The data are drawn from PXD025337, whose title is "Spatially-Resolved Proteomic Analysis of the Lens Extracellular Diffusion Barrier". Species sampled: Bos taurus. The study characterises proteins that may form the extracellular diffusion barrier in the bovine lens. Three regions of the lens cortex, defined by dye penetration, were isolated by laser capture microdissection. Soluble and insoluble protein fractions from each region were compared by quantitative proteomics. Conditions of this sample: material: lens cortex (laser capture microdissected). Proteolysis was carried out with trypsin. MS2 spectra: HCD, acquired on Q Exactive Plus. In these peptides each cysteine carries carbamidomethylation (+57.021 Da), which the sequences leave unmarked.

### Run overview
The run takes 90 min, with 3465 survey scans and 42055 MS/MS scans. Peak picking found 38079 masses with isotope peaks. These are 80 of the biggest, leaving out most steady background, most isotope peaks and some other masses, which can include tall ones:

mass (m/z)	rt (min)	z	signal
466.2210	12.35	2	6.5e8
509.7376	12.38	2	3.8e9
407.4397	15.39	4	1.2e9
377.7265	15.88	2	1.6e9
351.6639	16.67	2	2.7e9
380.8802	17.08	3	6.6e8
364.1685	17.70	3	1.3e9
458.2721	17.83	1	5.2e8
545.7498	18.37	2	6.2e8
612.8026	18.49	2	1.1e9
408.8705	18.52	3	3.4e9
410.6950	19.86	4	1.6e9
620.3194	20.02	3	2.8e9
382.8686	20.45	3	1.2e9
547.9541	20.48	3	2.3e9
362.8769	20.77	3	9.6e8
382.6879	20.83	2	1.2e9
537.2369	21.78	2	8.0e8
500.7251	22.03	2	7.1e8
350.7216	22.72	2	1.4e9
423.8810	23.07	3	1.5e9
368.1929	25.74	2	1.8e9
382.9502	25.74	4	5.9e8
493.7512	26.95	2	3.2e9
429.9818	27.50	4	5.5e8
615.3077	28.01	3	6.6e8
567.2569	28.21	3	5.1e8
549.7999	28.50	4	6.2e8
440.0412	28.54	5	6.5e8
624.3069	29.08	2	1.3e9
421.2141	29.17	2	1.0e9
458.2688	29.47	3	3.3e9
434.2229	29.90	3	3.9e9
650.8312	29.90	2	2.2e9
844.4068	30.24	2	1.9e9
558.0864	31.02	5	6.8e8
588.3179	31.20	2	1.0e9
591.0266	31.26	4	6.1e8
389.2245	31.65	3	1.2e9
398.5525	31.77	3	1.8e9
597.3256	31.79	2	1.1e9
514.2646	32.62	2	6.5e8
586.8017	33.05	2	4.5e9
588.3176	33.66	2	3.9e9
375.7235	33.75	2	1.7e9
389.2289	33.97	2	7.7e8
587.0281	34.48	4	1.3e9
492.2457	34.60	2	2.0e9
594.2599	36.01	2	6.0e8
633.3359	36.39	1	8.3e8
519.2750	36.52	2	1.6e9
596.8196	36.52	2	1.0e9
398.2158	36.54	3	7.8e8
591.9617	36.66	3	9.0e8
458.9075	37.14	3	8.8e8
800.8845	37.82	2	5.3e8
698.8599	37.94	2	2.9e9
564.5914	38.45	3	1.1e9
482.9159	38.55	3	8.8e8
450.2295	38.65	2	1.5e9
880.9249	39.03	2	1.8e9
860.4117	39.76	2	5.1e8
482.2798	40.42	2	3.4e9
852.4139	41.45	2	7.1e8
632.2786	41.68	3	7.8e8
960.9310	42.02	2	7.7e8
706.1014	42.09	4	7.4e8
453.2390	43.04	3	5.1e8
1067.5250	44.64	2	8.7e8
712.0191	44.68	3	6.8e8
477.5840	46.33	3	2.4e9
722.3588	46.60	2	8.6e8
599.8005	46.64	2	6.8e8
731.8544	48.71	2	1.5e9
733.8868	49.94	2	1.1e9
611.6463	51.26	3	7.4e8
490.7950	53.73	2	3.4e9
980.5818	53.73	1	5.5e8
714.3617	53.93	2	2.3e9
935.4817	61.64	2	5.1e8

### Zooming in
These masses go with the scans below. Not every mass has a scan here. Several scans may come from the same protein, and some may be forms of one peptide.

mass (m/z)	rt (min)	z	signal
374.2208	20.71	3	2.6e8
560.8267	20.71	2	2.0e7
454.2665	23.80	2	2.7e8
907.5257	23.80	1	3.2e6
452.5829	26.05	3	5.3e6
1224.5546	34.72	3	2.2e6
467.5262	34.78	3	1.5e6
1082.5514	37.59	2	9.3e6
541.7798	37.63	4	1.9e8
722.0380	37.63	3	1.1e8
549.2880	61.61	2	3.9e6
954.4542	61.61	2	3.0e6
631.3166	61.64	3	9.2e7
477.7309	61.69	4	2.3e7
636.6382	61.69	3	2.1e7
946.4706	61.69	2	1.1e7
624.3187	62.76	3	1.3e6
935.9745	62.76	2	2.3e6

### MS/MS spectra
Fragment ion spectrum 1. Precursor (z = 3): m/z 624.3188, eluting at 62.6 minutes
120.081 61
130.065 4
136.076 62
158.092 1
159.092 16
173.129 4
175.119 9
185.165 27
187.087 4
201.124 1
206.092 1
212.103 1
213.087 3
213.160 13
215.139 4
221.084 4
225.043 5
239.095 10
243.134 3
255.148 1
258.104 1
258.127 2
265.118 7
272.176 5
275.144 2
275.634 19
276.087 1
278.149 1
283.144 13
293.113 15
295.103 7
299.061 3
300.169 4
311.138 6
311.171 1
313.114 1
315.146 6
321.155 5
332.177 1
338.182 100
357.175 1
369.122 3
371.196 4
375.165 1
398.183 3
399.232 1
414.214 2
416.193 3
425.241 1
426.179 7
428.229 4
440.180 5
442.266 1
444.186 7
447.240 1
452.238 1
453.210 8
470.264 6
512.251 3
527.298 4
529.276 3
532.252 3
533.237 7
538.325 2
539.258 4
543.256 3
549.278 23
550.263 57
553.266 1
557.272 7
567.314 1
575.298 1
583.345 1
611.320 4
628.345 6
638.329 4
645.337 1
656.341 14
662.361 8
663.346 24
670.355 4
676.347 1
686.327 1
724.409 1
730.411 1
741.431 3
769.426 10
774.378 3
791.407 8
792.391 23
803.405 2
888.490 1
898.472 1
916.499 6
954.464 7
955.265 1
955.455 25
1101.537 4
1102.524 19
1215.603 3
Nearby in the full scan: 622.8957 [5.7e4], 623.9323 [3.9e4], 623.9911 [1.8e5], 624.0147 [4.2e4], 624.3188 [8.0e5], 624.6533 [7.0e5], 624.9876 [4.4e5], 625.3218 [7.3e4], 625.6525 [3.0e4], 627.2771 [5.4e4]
Marked peaks:
175.12 → y1
338.18 → y2
453.21 → y3
550.26 → y4
275.63 → y4(2+)
663.35 → y5
332.18 → y5(2+)
792.39 → y6
955.46 → y7
1102.52 → y8
1215.60 → y9
213.16 → b2
470.26 → b5
656.34 → b6
769.43 → b7
916.50 → b8
158.09 → y1-17
321.16 → y2-17
532.25 → y4-18
533.24 → y4-17
774.38 → y6-18
543.26 → y8-17(2+)
638.33 → b6-18
185.17 → a2
442.27 → a5
628.35 → a6
741.43 → a7
213.09 → int(PN[+0.9840])
215.14 → int(LE-28)
243.13 → int(LE)
265.12 → int(YE-28)
272.18 → int(WI-28)
283.14 → int(FY-28)
293.11 → int(YE)
300.17 → int(WI)
311.14 → int(FY)
315.15 → int(GAW)
371.20 → int(LEGA)
428.23 → int(GAWI)
440.18 → int(FYE)
444.19 → int(EGAW)
447.24 → int(WIF)
553.27 → int(IFYE)
120.08 → imm F
136.08 → imm Y
159.09 → imm W
Ranking: {"VLEGAWIFYELPN[+0.9840]YR": "very strong, 99%"}
From: Gamma-crystallin S (CRYGS, P06504)

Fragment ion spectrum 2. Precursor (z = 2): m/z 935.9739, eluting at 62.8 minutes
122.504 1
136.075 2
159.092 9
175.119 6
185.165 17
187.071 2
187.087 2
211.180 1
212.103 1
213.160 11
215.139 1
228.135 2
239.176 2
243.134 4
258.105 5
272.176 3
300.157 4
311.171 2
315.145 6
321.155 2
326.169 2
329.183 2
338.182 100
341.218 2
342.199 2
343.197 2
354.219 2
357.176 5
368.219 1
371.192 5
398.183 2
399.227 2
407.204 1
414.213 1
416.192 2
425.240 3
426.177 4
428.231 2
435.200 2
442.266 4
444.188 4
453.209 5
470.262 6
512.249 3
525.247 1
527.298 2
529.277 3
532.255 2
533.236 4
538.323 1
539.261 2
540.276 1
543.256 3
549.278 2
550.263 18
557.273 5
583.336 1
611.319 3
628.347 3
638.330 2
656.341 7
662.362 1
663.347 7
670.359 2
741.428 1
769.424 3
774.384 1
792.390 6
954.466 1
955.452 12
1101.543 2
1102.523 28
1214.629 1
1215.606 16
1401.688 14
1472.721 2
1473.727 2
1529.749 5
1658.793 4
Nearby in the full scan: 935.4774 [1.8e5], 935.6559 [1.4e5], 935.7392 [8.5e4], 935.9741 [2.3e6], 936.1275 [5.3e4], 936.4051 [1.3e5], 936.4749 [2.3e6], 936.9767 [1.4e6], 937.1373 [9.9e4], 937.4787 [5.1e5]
Same neutral mass as scan 1, in a different charge state and at about the same time. Shared peaks include that scan's y2, y3, y4, y5, y6, y7, y8 and y9.
Marked peaks:
175.12 → y1
338.18 → y2
453.21 → y3
550.26 → y4
663.35 → y5
792.39 → y6
955.45 → y7
1102.52 → y8
1215.61 → y9
1401.69 → y10
1472.72 → y11
1529.75 → y12
1658.79 → y13
213.16 → b2
342.20 → b3
399.23 → b4
470.26 → b5
656.34 → b6
769.42 → b7
321.16 → y2-17
435.20 → y3-18
532.26 → y4-18
533.24 → y4-17
774.38 → y6-18
543.26 → y8-17(2+)
638.33 → b6-18
185.17 → a2
442.27 → a5
628.35 → a6
741.43 → a7
187.07 → int(EG)
215.14 → int(LE-28)
243.13 → int(LE)
300.16 → int(LEG)
315.15 → int(GAW)
326.17 → int(LPN[+0.9840])
371.19 → int(LEGA)
428.23 → int(GAWI)
444.19 → int(EGAW)
136.08 → imm Y
159.09 → imm W
1473.73 → y11 13C
Ranking: {"VLEGAWIFYELPN[+0.9840]YR": "very strong, 99%"}
From: Gamma-crystallin S (CRYGS, P06504)

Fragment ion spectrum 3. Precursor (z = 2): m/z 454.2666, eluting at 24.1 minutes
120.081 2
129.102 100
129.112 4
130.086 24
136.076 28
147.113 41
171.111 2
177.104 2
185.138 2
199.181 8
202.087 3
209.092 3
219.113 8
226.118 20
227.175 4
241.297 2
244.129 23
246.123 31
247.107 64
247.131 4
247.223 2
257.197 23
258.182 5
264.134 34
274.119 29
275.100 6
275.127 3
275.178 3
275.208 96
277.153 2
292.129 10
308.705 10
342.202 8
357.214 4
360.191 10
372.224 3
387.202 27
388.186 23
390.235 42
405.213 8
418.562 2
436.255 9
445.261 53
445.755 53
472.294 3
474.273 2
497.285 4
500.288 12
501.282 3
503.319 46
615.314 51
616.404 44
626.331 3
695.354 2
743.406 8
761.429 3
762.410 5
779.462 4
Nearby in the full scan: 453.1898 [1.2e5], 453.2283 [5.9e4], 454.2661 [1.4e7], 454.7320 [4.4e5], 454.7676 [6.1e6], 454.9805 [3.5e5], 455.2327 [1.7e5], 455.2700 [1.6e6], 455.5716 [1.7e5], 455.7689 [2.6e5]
Marked peaks:
147.11 → y1
275.21 → y2
390.24 → y3
503.32 → y4
616.40 → y5
308.71 → y5(2+)
779.46 → y6
292.13 → b2
405.21 → b3
129.10 → y1-18
130.09 → y1-17
257.20 → y2-18
258.18 → y2-17
372.22 → y3-18
274.12 → b2-18
275.10 → b2-17
387.20 → b3-18
388.19 → b3-17
500.29 → b4-18
615.31 → b5-18
743.41 → b6-18
264.13 → a2
445.26 → p-18(2+)
445.76 → p-17(2+)
199.18 → int(LL-28)
227.18 → int(LL)
244.13 → int(DK)
277.15 → int(YL)
342.20 → int(LLD)
357.21 → int(LDK)
136.08 → imm Y
Ranking: {"QYLLDKK": "very strong, 99%"}
From: Gamma-crystallin S (CRYGS, P06504)

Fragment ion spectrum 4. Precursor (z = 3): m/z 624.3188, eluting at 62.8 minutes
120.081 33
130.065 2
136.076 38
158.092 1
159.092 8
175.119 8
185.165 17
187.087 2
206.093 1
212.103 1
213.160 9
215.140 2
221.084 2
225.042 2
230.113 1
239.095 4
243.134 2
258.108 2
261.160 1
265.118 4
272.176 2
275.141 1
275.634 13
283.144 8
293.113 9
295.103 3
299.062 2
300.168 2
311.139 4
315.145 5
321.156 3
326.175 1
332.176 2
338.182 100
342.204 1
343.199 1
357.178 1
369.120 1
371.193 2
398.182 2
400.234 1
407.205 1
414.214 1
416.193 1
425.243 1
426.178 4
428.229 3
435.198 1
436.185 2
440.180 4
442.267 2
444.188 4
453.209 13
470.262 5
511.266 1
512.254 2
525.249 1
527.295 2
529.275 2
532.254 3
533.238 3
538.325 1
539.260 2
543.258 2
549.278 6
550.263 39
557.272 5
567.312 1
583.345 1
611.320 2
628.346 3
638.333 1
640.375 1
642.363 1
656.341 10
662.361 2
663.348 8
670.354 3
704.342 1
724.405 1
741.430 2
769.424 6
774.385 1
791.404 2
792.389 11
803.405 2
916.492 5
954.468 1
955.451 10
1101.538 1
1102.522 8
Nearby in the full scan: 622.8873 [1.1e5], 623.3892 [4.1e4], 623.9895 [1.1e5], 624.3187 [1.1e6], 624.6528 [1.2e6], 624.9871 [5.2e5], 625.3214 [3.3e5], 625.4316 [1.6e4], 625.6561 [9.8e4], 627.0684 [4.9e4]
The same precursor as scan 1 and at about the same time. Recurring here: scan 1's y3, y4, y4(2+), y5, y5(2+), y6, y7 and y8.
Marked peaks:
175.12 → y1
338.18 → y2
453.21 → y3
550.26 → y4
275.63 → y4(2+)
663.35 → y5
332.18 → y5(2+)
792.39 → y6
955.45 → y7
1102.52 → y8
213.16 → b2
342.20 → b3
470.26 → b5
656.34 → b6
769.42 → b7
916.49 → b8
158.09 → y1-17
321.16 → y2-17
435.20 → y3-18
436.19 → y3-17
532.25 → y4-18
533.24 → y4-17
774.39 → y6-18
638.33 → b6-18
185.17 → a2
442.27 → a5
628.35 → a6
741.43 → a7
215.14 → int(LE-28)
243.13 → int(LE)
258.11 → int(EGA)
261.16 → int(IF)
265.12 → int(YE-28)
272.18 → int(WI-28)
283.14 → int(FY-28)
293.11 → int(YE)
300.17 → int(WI)
311.14 → int(FY)
315.15 → int(GAW)
371.19 → int(LEGA)
428.23 → int(GAWI)
440.18 → int(FYE)
444.19 → int(EGAW)
120.08 → imm F
136.08 → imm Y
159.09 → imm W
Ranking: {"VLEGAWIFYELPN[+0.9840]YR": "very strong, 99%"}
From: Gamma-crystallin S (CRYGS, P06504)

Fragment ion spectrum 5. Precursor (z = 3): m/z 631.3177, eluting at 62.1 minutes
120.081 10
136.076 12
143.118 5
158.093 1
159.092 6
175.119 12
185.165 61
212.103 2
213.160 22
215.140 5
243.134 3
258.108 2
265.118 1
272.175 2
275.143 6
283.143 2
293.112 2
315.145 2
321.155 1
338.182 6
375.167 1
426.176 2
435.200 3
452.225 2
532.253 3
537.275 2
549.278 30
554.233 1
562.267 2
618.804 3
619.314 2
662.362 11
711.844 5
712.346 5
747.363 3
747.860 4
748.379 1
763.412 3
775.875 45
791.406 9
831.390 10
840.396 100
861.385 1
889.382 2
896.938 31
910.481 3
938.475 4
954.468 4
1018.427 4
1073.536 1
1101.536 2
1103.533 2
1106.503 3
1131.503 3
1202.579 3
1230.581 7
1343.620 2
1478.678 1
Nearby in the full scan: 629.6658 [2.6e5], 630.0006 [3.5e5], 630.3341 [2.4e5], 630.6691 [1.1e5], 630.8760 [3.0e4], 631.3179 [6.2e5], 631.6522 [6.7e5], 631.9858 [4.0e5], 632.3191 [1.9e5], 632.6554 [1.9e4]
Marked peaks: no ion series assigned
Ranking: unknown

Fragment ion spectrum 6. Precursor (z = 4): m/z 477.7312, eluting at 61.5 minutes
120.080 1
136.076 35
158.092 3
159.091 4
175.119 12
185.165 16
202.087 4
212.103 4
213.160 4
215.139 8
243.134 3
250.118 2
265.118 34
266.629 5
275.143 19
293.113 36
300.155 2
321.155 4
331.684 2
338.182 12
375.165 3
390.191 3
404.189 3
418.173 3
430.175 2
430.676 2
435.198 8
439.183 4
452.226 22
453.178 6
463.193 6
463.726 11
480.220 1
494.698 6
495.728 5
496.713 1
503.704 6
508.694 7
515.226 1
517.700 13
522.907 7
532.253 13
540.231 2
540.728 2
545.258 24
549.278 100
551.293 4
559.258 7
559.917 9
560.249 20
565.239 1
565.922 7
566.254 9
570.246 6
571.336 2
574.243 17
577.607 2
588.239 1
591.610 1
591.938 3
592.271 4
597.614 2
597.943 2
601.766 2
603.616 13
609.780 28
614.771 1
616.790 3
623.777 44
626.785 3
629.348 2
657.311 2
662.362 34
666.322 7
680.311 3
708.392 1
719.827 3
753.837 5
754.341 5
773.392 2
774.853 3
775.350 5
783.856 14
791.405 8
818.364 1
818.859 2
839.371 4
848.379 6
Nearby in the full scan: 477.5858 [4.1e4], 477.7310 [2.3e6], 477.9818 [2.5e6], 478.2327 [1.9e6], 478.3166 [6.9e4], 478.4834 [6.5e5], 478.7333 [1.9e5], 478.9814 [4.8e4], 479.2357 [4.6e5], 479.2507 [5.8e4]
Against scan 1, the neutral mass is about 36.96 Da heavier. The peaks in common include that scan's b2, y1 and y2.
Marked peaks:
175.12 → y1
338.18 → y2
452.23 → y3
549.28 → y4
275.14 → y4(2+)
662.36 → y5
331.68 → y5(2+)
496.71 → y7(2+)
570.25 → y8(2+)
626.79 → y9(2+)
719.83 → y10(2+)
783.86 → y12(2+)
848.38 → y13(2+)
213.16 → b2
158.09 → y1-17
321.16 → y2-17
435.20 → y3-17
532.25 → y4-17
266.63 → y4-17(2+)
774.85 → y12-18(2+)
775.35 → y12-17(2+)
839.37 → y13-18(2+)
185.17 → a2
212.10 → int(PN)
215.14 → int(LE-28)
243.13 → int(LE)
300.16 → int(LEG)
375.17 → int(PNY)
120.08 → imm F
136.08 → imm Y
159.09 → imm W
Ranking: {"VLEGAWIFYELPNYR and a calcium ion in place of two protons (+37.947 Da), position not fixed by the fragments": "strong, 90%"}
From: Gamma-crystallin S (CRYGS, P06504)

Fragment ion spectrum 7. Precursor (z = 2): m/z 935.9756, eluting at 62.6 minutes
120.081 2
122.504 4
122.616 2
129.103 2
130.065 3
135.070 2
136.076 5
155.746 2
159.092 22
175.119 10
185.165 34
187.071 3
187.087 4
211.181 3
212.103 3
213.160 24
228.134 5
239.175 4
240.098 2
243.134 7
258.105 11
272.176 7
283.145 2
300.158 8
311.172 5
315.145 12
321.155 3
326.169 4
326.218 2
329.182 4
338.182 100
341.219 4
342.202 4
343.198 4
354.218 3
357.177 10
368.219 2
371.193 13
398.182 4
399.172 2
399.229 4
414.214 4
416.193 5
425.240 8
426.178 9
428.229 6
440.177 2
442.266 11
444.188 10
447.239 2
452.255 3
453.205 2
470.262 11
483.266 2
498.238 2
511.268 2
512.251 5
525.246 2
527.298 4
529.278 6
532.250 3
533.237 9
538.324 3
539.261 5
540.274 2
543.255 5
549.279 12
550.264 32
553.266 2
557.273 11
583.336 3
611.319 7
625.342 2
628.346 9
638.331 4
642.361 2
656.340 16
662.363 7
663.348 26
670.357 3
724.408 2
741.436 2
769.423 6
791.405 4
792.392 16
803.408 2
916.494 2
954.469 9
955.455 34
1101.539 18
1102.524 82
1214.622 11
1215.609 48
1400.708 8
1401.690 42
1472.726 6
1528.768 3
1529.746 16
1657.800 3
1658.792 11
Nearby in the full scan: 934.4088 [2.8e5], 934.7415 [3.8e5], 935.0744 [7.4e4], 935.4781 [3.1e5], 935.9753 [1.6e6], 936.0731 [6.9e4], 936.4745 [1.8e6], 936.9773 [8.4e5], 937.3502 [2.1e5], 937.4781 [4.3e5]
The same neutral mass as scan 1, in a different charge state and at about the same time. Shared peaks include scan 1's y2, y3, y4, y5, y6, y7, y8 and y9.
Marked peaks:
175.12 → y1
338.18 → y2
453.21 → y3
550.26 → y4
663.35 → y5
792.39 → y6
955.46 → y7
1102.52 → y8
1215.61 → y9
1401.69 → y10
1472.73 → y11
1529.75 → y12
1658.79 → y13
213.16 → b2
342.20 → b3
399.23 → b4
470.26 → b5
656.34 → b6
769.42 → b7
916.49 → b8
321.16 → y2-17
532.25 → y4-18
533.24 → y4-17
543.26 → y8-17(2+)
452.26 → b5-18
638.33 → b6-18
185.17 → a2
442.27 → a5
628.35 → a6
741.44 → a7
187.07 → int(EG)
243.13 → int(LE)
300.16 → int(LEG)
315.15 → int(GAW)
326.17 → int(LPN[+0.9840])
371.19 → int(LEGA)
428.23 → int(GAWI)
444.19 → int(EGAW)
447.24 → int(WIF)
553.27 → int(IFYE)
120.08 → imm F
136.08 → imm Y
159.09 → imm W
Ranking: {"VLEGAWIFYELPN[+0.9840]YR": "very strong, 99%"}
From: Gamma-crystallin S (CRYGS, P06504)

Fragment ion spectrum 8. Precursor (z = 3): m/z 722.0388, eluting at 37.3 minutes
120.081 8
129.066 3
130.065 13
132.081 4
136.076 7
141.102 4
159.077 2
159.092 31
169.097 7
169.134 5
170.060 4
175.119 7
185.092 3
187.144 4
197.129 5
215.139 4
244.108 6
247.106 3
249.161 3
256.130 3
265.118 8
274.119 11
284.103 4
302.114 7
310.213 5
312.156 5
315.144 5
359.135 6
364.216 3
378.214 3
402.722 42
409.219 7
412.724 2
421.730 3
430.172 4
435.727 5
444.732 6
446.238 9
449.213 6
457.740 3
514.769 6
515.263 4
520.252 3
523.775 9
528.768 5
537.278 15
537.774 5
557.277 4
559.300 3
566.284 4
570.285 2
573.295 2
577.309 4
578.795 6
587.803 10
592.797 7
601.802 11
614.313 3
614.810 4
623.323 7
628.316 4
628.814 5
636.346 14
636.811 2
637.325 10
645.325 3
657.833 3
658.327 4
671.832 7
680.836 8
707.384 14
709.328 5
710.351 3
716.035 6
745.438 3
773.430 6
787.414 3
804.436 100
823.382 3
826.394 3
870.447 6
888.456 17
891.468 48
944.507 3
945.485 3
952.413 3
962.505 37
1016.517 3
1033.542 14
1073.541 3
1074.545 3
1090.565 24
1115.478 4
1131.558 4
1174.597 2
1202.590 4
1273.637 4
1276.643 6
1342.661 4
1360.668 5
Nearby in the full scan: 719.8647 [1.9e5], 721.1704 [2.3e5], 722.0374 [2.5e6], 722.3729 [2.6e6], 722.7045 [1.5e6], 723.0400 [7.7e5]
Marked peaks:
175.12 → y1
409.22 → y3
537.28 → y4
636.35 → y5
707.38 → y6
804.44 → y7
402.72 → y7(2+)
891.47 → y8
446.24 → y8(2+)
962.51 → y9
1033.54 → y10
1090.57 → y11
1276.64 → y12
449.21 → b3
577.31 → b4
773.43 → b6
888.46 → b7
444.73 → b7(2+)
1074.55 → b8
537.77 → b8(2+)
1131.56 → b9
566.28 → b9(2+)
1202.59 → b10
601.80 → b10(2+)
1273.64 → b11
637.33 → b11(2+)
1360.67 → b12
680.84 → b12(2+)
520.25 → y4-17
787.41 → y7-17
945.49 → y9-17
1016.52 → y10-17
1073.54 → y11-17
559.30 → b4-18
378.21 → b6-18(2+)
870.45 → b7-18
435.73 → b7-18(2+)
528.77 → b8-18(2+)
557.28 → b9-18(2+)
592.80 → b10-18(2+)
628.32 → b11-18(2+)
1342.66 → b12-18
671.83 → b12-18(2+)
265.12 → a2
745.44 → a6
1174.60 → a10
716.04 → p-18(3+)
129.07 → int(GA)
141.10 → int(PA-28)
159.08 → int(AS)
169.10 → int(PA)
169.13 → int(PV-28)
185.09 → int(SP)
197.13 → int(PV)
244.11 → int(WG)
256.13 → int(ASP)
274.12 → int(DW-28)
302.11 → int(DW)
312.16 → int(PVD)
315.14 → int(WGA)
359.14 → int(DWG)
430.17 → int(DWGA)
120.08 → imm F
136.08 → imm Y
159.09 → imm W
628.81 → b11-18(2+) 13C
Ranking: {"EYRKPVDWGAASPAVQSFR": "very strong, 99%"}
From: Gamma-crystallin S (CRYGS, P06504)

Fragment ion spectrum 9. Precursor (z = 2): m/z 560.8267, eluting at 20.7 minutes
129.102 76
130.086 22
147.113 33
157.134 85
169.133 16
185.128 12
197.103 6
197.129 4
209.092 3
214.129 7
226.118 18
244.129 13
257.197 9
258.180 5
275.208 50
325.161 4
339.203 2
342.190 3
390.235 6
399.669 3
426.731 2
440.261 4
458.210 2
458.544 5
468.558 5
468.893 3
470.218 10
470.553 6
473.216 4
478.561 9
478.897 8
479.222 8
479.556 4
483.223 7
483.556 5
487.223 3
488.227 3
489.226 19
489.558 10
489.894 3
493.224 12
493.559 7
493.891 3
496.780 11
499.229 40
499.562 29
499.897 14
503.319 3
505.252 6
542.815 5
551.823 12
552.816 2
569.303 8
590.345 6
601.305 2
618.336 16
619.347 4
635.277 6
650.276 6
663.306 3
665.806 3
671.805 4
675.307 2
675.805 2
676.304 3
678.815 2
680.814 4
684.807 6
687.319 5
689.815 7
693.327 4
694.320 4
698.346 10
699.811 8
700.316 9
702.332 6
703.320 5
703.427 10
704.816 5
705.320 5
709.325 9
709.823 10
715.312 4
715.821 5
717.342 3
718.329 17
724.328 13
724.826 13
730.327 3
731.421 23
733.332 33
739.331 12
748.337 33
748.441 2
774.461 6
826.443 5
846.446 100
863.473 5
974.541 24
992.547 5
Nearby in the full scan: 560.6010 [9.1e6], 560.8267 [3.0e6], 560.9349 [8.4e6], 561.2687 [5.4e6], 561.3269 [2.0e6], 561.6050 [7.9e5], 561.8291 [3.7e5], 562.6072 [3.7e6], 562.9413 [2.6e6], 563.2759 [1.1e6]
Against scan 3, the neutral mass is about 213.12 Da heavier. Shared peaks include that scan's y1, y2, y3 and y4. Moved by the same mass: that scan's b2 to 505.25 (b4 here), b3 to 618.34 (b5 here).
Marked peaks:
147.11 → y1
275.21 → y2
390.24 → y3
503.32 → y4
214.13 → b2
342.19 → b3
505.25 → b4
618.34 → b5
731.42 → b6
846.45 → b7
974.54 → b8
129.10 → y1-18
130.09 → y1-17
257.20 → y2-18
258.18 → y2-17
197.10 → b2-17
325.16 → b3-17
488.23 → b4-17
601.31 → b5-17
590.35 → a5
703.43 → a6
551.82 → p-18(2+)
Ranking: {"GRQYLLDKK": "very strong, 99%"}
From: Gamma-crystallin S (CRYGS, P06504)

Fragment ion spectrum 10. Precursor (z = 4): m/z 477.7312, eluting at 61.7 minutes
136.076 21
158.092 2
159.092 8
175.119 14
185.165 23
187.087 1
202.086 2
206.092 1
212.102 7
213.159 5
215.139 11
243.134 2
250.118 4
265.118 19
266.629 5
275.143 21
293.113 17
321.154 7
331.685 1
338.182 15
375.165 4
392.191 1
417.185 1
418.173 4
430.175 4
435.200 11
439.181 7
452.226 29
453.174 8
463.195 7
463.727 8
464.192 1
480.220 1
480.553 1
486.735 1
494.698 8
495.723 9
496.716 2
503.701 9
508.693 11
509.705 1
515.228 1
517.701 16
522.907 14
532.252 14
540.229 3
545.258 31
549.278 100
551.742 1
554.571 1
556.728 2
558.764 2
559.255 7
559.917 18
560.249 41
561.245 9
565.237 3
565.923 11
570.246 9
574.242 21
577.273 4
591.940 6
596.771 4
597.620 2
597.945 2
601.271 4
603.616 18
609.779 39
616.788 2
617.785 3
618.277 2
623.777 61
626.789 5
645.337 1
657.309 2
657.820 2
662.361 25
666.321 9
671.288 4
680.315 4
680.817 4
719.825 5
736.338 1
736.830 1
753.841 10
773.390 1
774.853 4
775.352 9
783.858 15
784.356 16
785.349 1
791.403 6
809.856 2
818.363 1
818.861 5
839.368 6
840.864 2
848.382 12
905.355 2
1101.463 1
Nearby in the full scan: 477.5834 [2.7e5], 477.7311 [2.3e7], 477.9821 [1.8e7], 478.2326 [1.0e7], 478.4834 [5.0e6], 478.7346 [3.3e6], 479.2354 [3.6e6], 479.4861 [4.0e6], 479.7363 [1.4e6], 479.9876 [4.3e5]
The same precursor as scan 6 and at about the same time. Shared peaks include scan 6's y5, y5(2+), y7(2+), y8(2+), y9(2+), y10(2+), y12(2+) and y13(2+).
Marked peaks:
175.12 → y1
338.18 → y2
452.23 → y3
549.28 → y4
275.14 → y4(2+)
662.36 → y5
331.69 → y5(2+)
496.72 → y7(2+)
570.25 → y8(2+)
626.79 → y9(2+)
719.83 → y10(2+)
783.86 → y12(2+)
848.38 → y13(2+)
213.16 → b2
158.09 → y1-17
321.15 → y2-17
435.20 → y3-17
532.25 → y4-17
266.63 → y4-17(2+)
645.34 → y5-17
561.25 → y8-18(2+)
617.79 → y9-18(2+)
618.28 → y9-17(2+)
774.85 → y12-18(2+)
775.35 → y12-17(2+)
839.37 → y13-18(2+)
185.17 → a2
212.10 → int(PN)
215.14 → int(LE-28)
243.13 → int(LE)
375.17 → int(PNY)
136.08 → imm Y
159.09 → imm W
784.36 → y12(2+) 13C
Ranking: {"VLEGAWIFYELPNYR with a calcium ion in place of two protons (+37.947 Da) (unlocalised)": "strong, 90%"}
From: Gamma-crystallin S (CRYGS, P06504)

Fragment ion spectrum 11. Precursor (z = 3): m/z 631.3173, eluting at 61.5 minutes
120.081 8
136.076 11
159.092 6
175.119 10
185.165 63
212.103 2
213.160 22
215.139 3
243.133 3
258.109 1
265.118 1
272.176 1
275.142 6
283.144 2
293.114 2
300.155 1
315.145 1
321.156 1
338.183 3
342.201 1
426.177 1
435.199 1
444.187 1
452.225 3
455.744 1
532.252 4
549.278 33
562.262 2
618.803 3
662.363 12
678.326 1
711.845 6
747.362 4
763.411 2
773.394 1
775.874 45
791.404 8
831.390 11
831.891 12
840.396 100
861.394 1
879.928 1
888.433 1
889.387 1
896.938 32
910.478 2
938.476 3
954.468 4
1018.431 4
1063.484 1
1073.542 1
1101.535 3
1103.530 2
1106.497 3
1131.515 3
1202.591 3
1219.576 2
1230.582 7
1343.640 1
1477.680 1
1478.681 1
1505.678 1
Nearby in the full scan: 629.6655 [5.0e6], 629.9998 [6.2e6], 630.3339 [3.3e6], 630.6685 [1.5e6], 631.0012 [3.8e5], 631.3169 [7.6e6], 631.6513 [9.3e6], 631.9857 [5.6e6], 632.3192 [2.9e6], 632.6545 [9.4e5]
Marked peaks: no ion series assigned
Ranking: no confident match

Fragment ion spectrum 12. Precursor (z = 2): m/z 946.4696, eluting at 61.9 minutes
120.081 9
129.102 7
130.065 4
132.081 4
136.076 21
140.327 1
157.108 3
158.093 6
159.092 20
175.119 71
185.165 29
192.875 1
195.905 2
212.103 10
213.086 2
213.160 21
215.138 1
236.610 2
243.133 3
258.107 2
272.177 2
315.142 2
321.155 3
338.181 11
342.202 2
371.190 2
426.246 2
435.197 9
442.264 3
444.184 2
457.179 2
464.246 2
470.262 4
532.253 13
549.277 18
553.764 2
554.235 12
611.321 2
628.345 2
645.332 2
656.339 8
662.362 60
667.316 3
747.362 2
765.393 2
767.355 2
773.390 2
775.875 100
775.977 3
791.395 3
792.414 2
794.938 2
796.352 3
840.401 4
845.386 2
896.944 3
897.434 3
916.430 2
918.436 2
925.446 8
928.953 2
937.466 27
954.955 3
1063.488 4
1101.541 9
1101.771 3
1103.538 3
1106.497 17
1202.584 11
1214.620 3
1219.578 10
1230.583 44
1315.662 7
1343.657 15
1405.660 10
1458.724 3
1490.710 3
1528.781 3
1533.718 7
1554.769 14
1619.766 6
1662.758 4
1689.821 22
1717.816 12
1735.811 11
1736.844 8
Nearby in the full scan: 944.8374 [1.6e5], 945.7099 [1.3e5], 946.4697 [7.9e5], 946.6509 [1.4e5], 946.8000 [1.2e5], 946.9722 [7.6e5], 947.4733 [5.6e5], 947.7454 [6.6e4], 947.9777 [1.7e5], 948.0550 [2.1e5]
Marked peaks: no ion series assigned
Ranking: not identified

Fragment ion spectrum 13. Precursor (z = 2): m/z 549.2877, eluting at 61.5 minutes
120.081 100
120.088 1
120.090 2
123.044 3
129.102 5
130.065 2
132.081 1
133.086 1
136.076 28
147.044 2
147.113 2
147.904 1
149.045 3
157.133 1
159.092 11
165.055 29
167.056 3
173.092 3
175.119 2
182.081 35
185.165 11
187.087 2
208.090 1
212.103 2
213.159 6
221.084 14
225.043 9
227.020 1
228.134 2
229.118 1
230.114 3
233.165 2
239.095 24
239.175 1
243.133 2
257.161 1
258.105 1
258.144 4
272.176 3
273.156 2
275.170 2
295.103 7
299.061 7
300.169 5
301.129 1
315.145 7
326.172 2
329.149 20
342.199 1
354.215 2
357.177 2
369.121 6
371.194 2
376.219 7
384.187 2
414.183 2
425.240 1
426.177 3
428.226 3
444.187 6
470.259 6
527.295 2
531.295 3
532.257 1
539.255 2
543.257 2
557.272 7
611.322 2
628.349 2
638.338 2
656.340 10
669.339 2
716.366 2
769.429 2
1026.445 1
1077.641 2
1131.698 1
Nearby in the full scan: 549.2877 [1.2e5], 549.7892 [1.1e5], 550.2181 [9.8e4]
Relative to scan 2, this peptide measures about 773.37 Da lighter. Recurring here: that scan's b2, b3, b5, b6 and b7. Moved by the same mass: that scan's y7 to 182.08 (y1 here), y8 to 329.15 (y2 here).
Marked peaks:
182.08 → y1
329.15 → y2
213.16 → b2
342.20 → b3
470.26 → b5
656.34 → b6
769.43 → b7
638.34 → b6-18
185.17 → a2
628.35 → a6
243.13 → int(LE)
272.18 → int(WI-28)
300.17 → int(WI)
315.15 → int(GAW)
371.19 → int(LEGA)
428.23 → int(GAWI)
444.19 → int(EGAW)
120.08 → imm F
136.08 → imm Y
159.09 → imm W
Ranking: {"VLEGAWIFY": "very strong, 98%"}
From: Gamma-crystallin S (CRYGS, P06504)

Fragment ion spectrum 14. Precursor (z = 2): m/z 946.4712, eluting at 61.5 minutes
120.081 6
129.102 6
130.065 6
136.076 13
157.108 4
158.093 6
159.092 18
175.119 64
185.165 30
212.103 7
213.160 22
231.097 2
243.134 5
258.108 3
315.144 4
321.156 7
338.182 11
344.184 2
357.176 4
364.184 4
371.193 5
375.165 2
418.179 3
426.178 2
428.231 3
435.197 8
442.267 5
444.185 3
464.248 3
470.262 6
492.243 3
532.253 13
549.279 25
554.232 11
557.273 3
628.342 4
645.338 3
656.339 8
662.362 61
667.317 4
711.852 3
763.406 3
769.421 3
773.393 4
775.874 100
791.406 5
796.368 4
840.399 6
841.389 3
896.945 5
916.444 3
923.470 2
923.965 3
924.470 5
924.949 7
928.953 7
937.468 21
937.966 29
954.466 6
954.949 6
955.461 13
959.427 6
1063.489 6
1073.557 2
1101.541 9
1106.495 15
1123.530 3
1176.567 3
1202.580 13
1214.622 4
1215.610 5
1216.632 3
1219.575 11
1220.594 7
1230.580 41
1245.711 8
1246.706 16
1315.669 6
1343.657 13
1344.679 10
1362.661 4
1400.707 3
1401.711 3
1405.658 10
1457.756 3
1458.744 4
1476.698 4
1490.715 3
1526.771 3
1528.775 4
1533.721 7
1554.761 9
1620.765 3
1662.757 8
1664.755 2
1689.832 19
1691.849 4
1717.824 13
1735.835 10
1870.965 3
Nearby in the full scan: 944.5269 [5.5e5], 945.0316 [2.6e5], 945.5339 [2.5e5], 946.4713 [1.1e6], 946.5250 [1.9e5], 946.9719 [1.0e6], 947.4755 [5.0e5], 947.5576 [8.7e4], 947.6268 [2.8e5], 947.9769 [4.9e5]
Marked peaks: no ion series assigned
Ranking: not identified

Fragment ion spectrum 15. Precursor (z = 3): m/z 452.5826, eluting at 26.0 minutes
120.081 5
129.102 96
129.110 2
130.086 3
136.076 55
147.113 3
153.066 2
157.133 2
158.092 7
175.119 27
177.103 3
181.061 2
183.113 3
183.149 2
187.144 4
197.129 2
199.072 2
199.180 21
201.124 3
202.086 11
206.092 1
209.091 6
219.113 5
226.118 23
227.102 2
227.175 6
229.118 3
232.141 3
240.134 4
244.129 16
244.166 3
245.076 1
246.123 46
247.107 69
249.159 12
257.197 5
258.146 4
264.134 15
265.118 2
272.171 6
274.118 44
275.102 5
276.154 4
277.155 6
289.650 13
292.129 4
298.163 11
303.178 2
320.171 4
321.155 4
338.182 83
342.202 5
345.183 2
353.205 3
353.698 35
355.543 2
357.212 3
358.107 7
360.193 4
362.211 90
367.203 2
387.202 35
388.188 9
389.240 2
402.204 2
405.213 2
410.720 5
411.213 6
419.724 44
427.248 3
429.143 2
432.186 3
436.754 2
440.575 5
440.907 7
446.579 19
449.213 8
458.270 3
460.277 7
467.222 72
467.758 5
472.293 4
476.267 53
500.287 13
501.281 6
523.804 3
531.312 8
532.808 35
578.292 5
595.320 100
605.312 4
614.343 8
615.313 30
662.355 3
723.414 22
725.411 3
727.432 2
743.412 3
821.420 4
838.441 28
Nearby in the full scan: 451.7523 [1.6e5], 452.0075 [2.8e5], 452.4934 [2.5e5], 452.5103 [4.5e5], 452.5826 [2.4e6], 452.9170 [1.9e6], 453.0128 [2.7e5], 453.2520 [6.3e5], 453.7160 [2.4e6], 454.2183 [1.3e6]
Against scan 3, this peptide measures about 448.21 Da heavier. The peaks in common include that scan's b2 and b3. Moved by the same mass, divided by the ion's charge: scan 3's y1 to 595.32 (y4 here), y2 to 723.41 (y5 here), y3 to 838.44 (y6 here), y5(2+) to 532.81 (y8(2+) here).
Marked peaks:
175.12 → y1
338.18 → y2
467.22 → y3
595.32 → y4
298.16 → y4(2+)
723.41 → y5
362.21 → y5(2+)
838.44 → y6
419.72 → y6(2+)
476.27 → y7(2+)
532.81 → y8(2+)
355.54 → y8(3+)
614.34 → y9(2+)
292.13 → b2
405.21 → b3
158.09 → y1-17
320.17 → y2-18
321.16 → y2-17
449.21 → y3-18
578.29 → y4-17
289.65 → y4-17(2+)
353.21 → y5-18(2+)
353.70 → y5-17(2+)
821.42 → y6-17
410.72 → y6-18(2+)
411.21 → y6-17(2+)
467.76 → y7-17(2+)
523.80 → y8-18(2+)
274.12 → b2-18
275.10 → b2-17
387.20 → b3-18
388.19 → b3-17
500.29 → b4-18
615.31 → b5-18
743.41 → b6-18
264.13 → a2
446.58 → p-18(3+)
199.18 → int(LL-28)
201.12 → int(LD-28)
227.18 → int(LL)
229.12 → int(LD)
240.13 → int(KE-18)
244.13 → int(DK)
249.16 → int(YL-28)
257.20 → int(KK)
258.15 → int(KE)
277.16 → int(YL)
342.20 → int(LLD)
357.21 → int(LDK)
136.08 → imm Y
Ranking: {"QYLLDKKEYR": "very strong, 99%"}
From: Gamma-crystallin S (CRYGS, P06504)

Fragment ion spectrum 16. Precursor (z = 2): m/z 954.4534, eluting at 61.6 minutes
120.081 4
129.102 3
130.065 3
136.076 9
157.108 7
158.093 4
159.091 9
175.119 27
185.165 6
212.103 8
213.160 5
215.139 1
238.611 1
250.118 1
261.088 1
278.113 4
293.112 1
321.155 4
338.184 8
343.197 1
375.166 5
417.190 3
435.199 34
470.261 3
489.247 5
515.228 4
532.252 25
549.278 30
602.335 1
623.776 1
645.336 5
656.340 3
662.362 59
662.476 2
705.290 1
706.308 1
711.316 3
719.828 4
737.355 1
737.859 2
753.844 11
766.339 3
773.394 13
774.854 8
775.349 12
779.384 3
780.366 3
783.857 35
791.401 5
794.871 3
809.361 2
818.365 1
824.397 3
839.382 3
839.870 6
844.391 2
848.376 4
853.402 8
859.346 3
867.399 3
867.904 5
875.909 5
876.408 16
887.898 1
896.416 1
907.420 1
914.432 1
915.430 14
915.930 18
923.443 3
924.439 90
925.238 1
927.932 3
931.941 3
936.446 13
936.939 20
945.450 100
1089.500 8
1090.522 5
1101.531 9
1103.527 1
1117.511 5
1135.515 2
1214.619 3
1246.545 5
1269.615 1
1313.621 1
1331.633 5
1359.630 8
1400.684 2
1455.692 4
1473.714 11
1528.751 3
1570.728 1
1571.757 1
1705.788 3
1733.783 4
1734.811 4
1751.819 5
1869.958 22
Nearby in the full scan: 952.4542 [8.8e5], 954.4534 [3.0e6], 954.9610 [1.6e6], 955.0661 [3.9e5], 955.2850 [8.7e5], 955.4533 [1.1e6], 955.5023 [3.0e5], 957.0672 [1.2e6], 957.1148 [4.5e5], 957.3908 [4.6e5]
The same neutral mass as scan 6, at another charge and at about the same time. A modification may sit on another residue here, which would move the fragments between the two sites. The peaks in common include scan 6's b2, y1, y2, y4, y5 and y13(2+).
Marked peaks:
175.12 → y1
338.18 → y2
549.28 → y4
662.36 → y5
791.40 → y6
1101.53 → y8
1214.62 → y9
1400.68 → y10
1528.75 → y12
848.38 → y13(2+)
213.16 → b2
1117.51 → b9
1246.55 → b10
1359.63 → b11
1570.73 → b13
1733.78 → b14
157.11 → y1-18
158.09 → y1-17
321.16 → y2-17
435.20 → y3-17
532.25 → y4-17
645.34 → y5-17
773.39 → y6-18
839.38 → y13-18(2+)
839.87 → y13-17(2+)
896.42 → y14-17(2+)
185.17 → a2
1089.50 → a9
1331.63 → a11
1705.79 → a14
945.45 → p-18(2+)
212.10 → int(PN)
250.12 → int(NY-28)
278.11 → int(NY)
293.11 → int(YE)
375.17 → int(PNY)
120.08 → imm F
136.08 → imm Y
159.09 → imm W
Ranking: {"VLEGAWIFYELPNYR + a calcium ion in place of two protons (+37.947 Da) (site open)": "strong, 90%"}
From: Gamma-crystallin S (CRYGS, P06504)

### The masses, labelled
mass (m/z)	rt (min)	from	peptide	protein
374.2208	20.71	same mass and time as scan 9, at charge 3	GRQYLLDKK	CRYGS
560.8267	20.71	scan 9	GRQYLLDKK	CRYGS
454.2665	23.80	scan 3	QYLLDKK	CRYGS
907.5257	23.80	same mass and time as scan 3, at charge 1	QYLLDKK	CRYGS
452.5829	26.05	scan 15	QYLLDKKEYR	CRYGS
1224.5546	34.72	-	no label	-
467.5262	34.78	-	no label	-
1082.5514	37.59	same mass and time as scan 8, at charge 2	EYRKPVDWGAASPAVQSFR	CRYGS
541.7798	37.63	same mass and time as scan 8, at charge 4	EYRKPVDWGAASPAVQSFR	CRYGS
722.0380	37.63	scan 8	EYRKPVDWGAASPAVQSFR	CRYGS
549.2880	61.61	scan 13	VLEGAWIFY	CRYGS
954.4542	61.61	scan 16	VLEGAWIFYELPNYR with a calcium ion in place of two protons (+37.947 Da); the site is not settled	CRYGS
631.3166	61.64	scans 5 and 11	no label	-
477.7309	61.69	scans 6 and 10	VLEGAWIFYELPNYR + a calcium ion in place of two protons (+37.947 Da) (site open)	CRYGS
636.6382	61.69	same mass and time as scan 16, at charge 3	VLEGAWIFYELPNYR with a calcium ion in place of two protons (+37.947 Da) (unlocalised)	CRYGS
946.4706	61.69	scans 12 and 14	no label	-
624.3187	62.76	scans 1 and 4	VLEGAWIFYELPN[+0.9840]YR	CRYGS
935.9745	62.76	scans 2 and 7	VLEGAWIFYELPN[+0.9840]YR	CRYGS

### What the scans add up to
- Scans 1, 2, 3, 4, 6, 7, 8, 9, 10, 13, 15 and 16: 6 peptides of Gamma-crystallin S (CRYGS, P06504). These scans cover residues 132-174 of its 178 residues.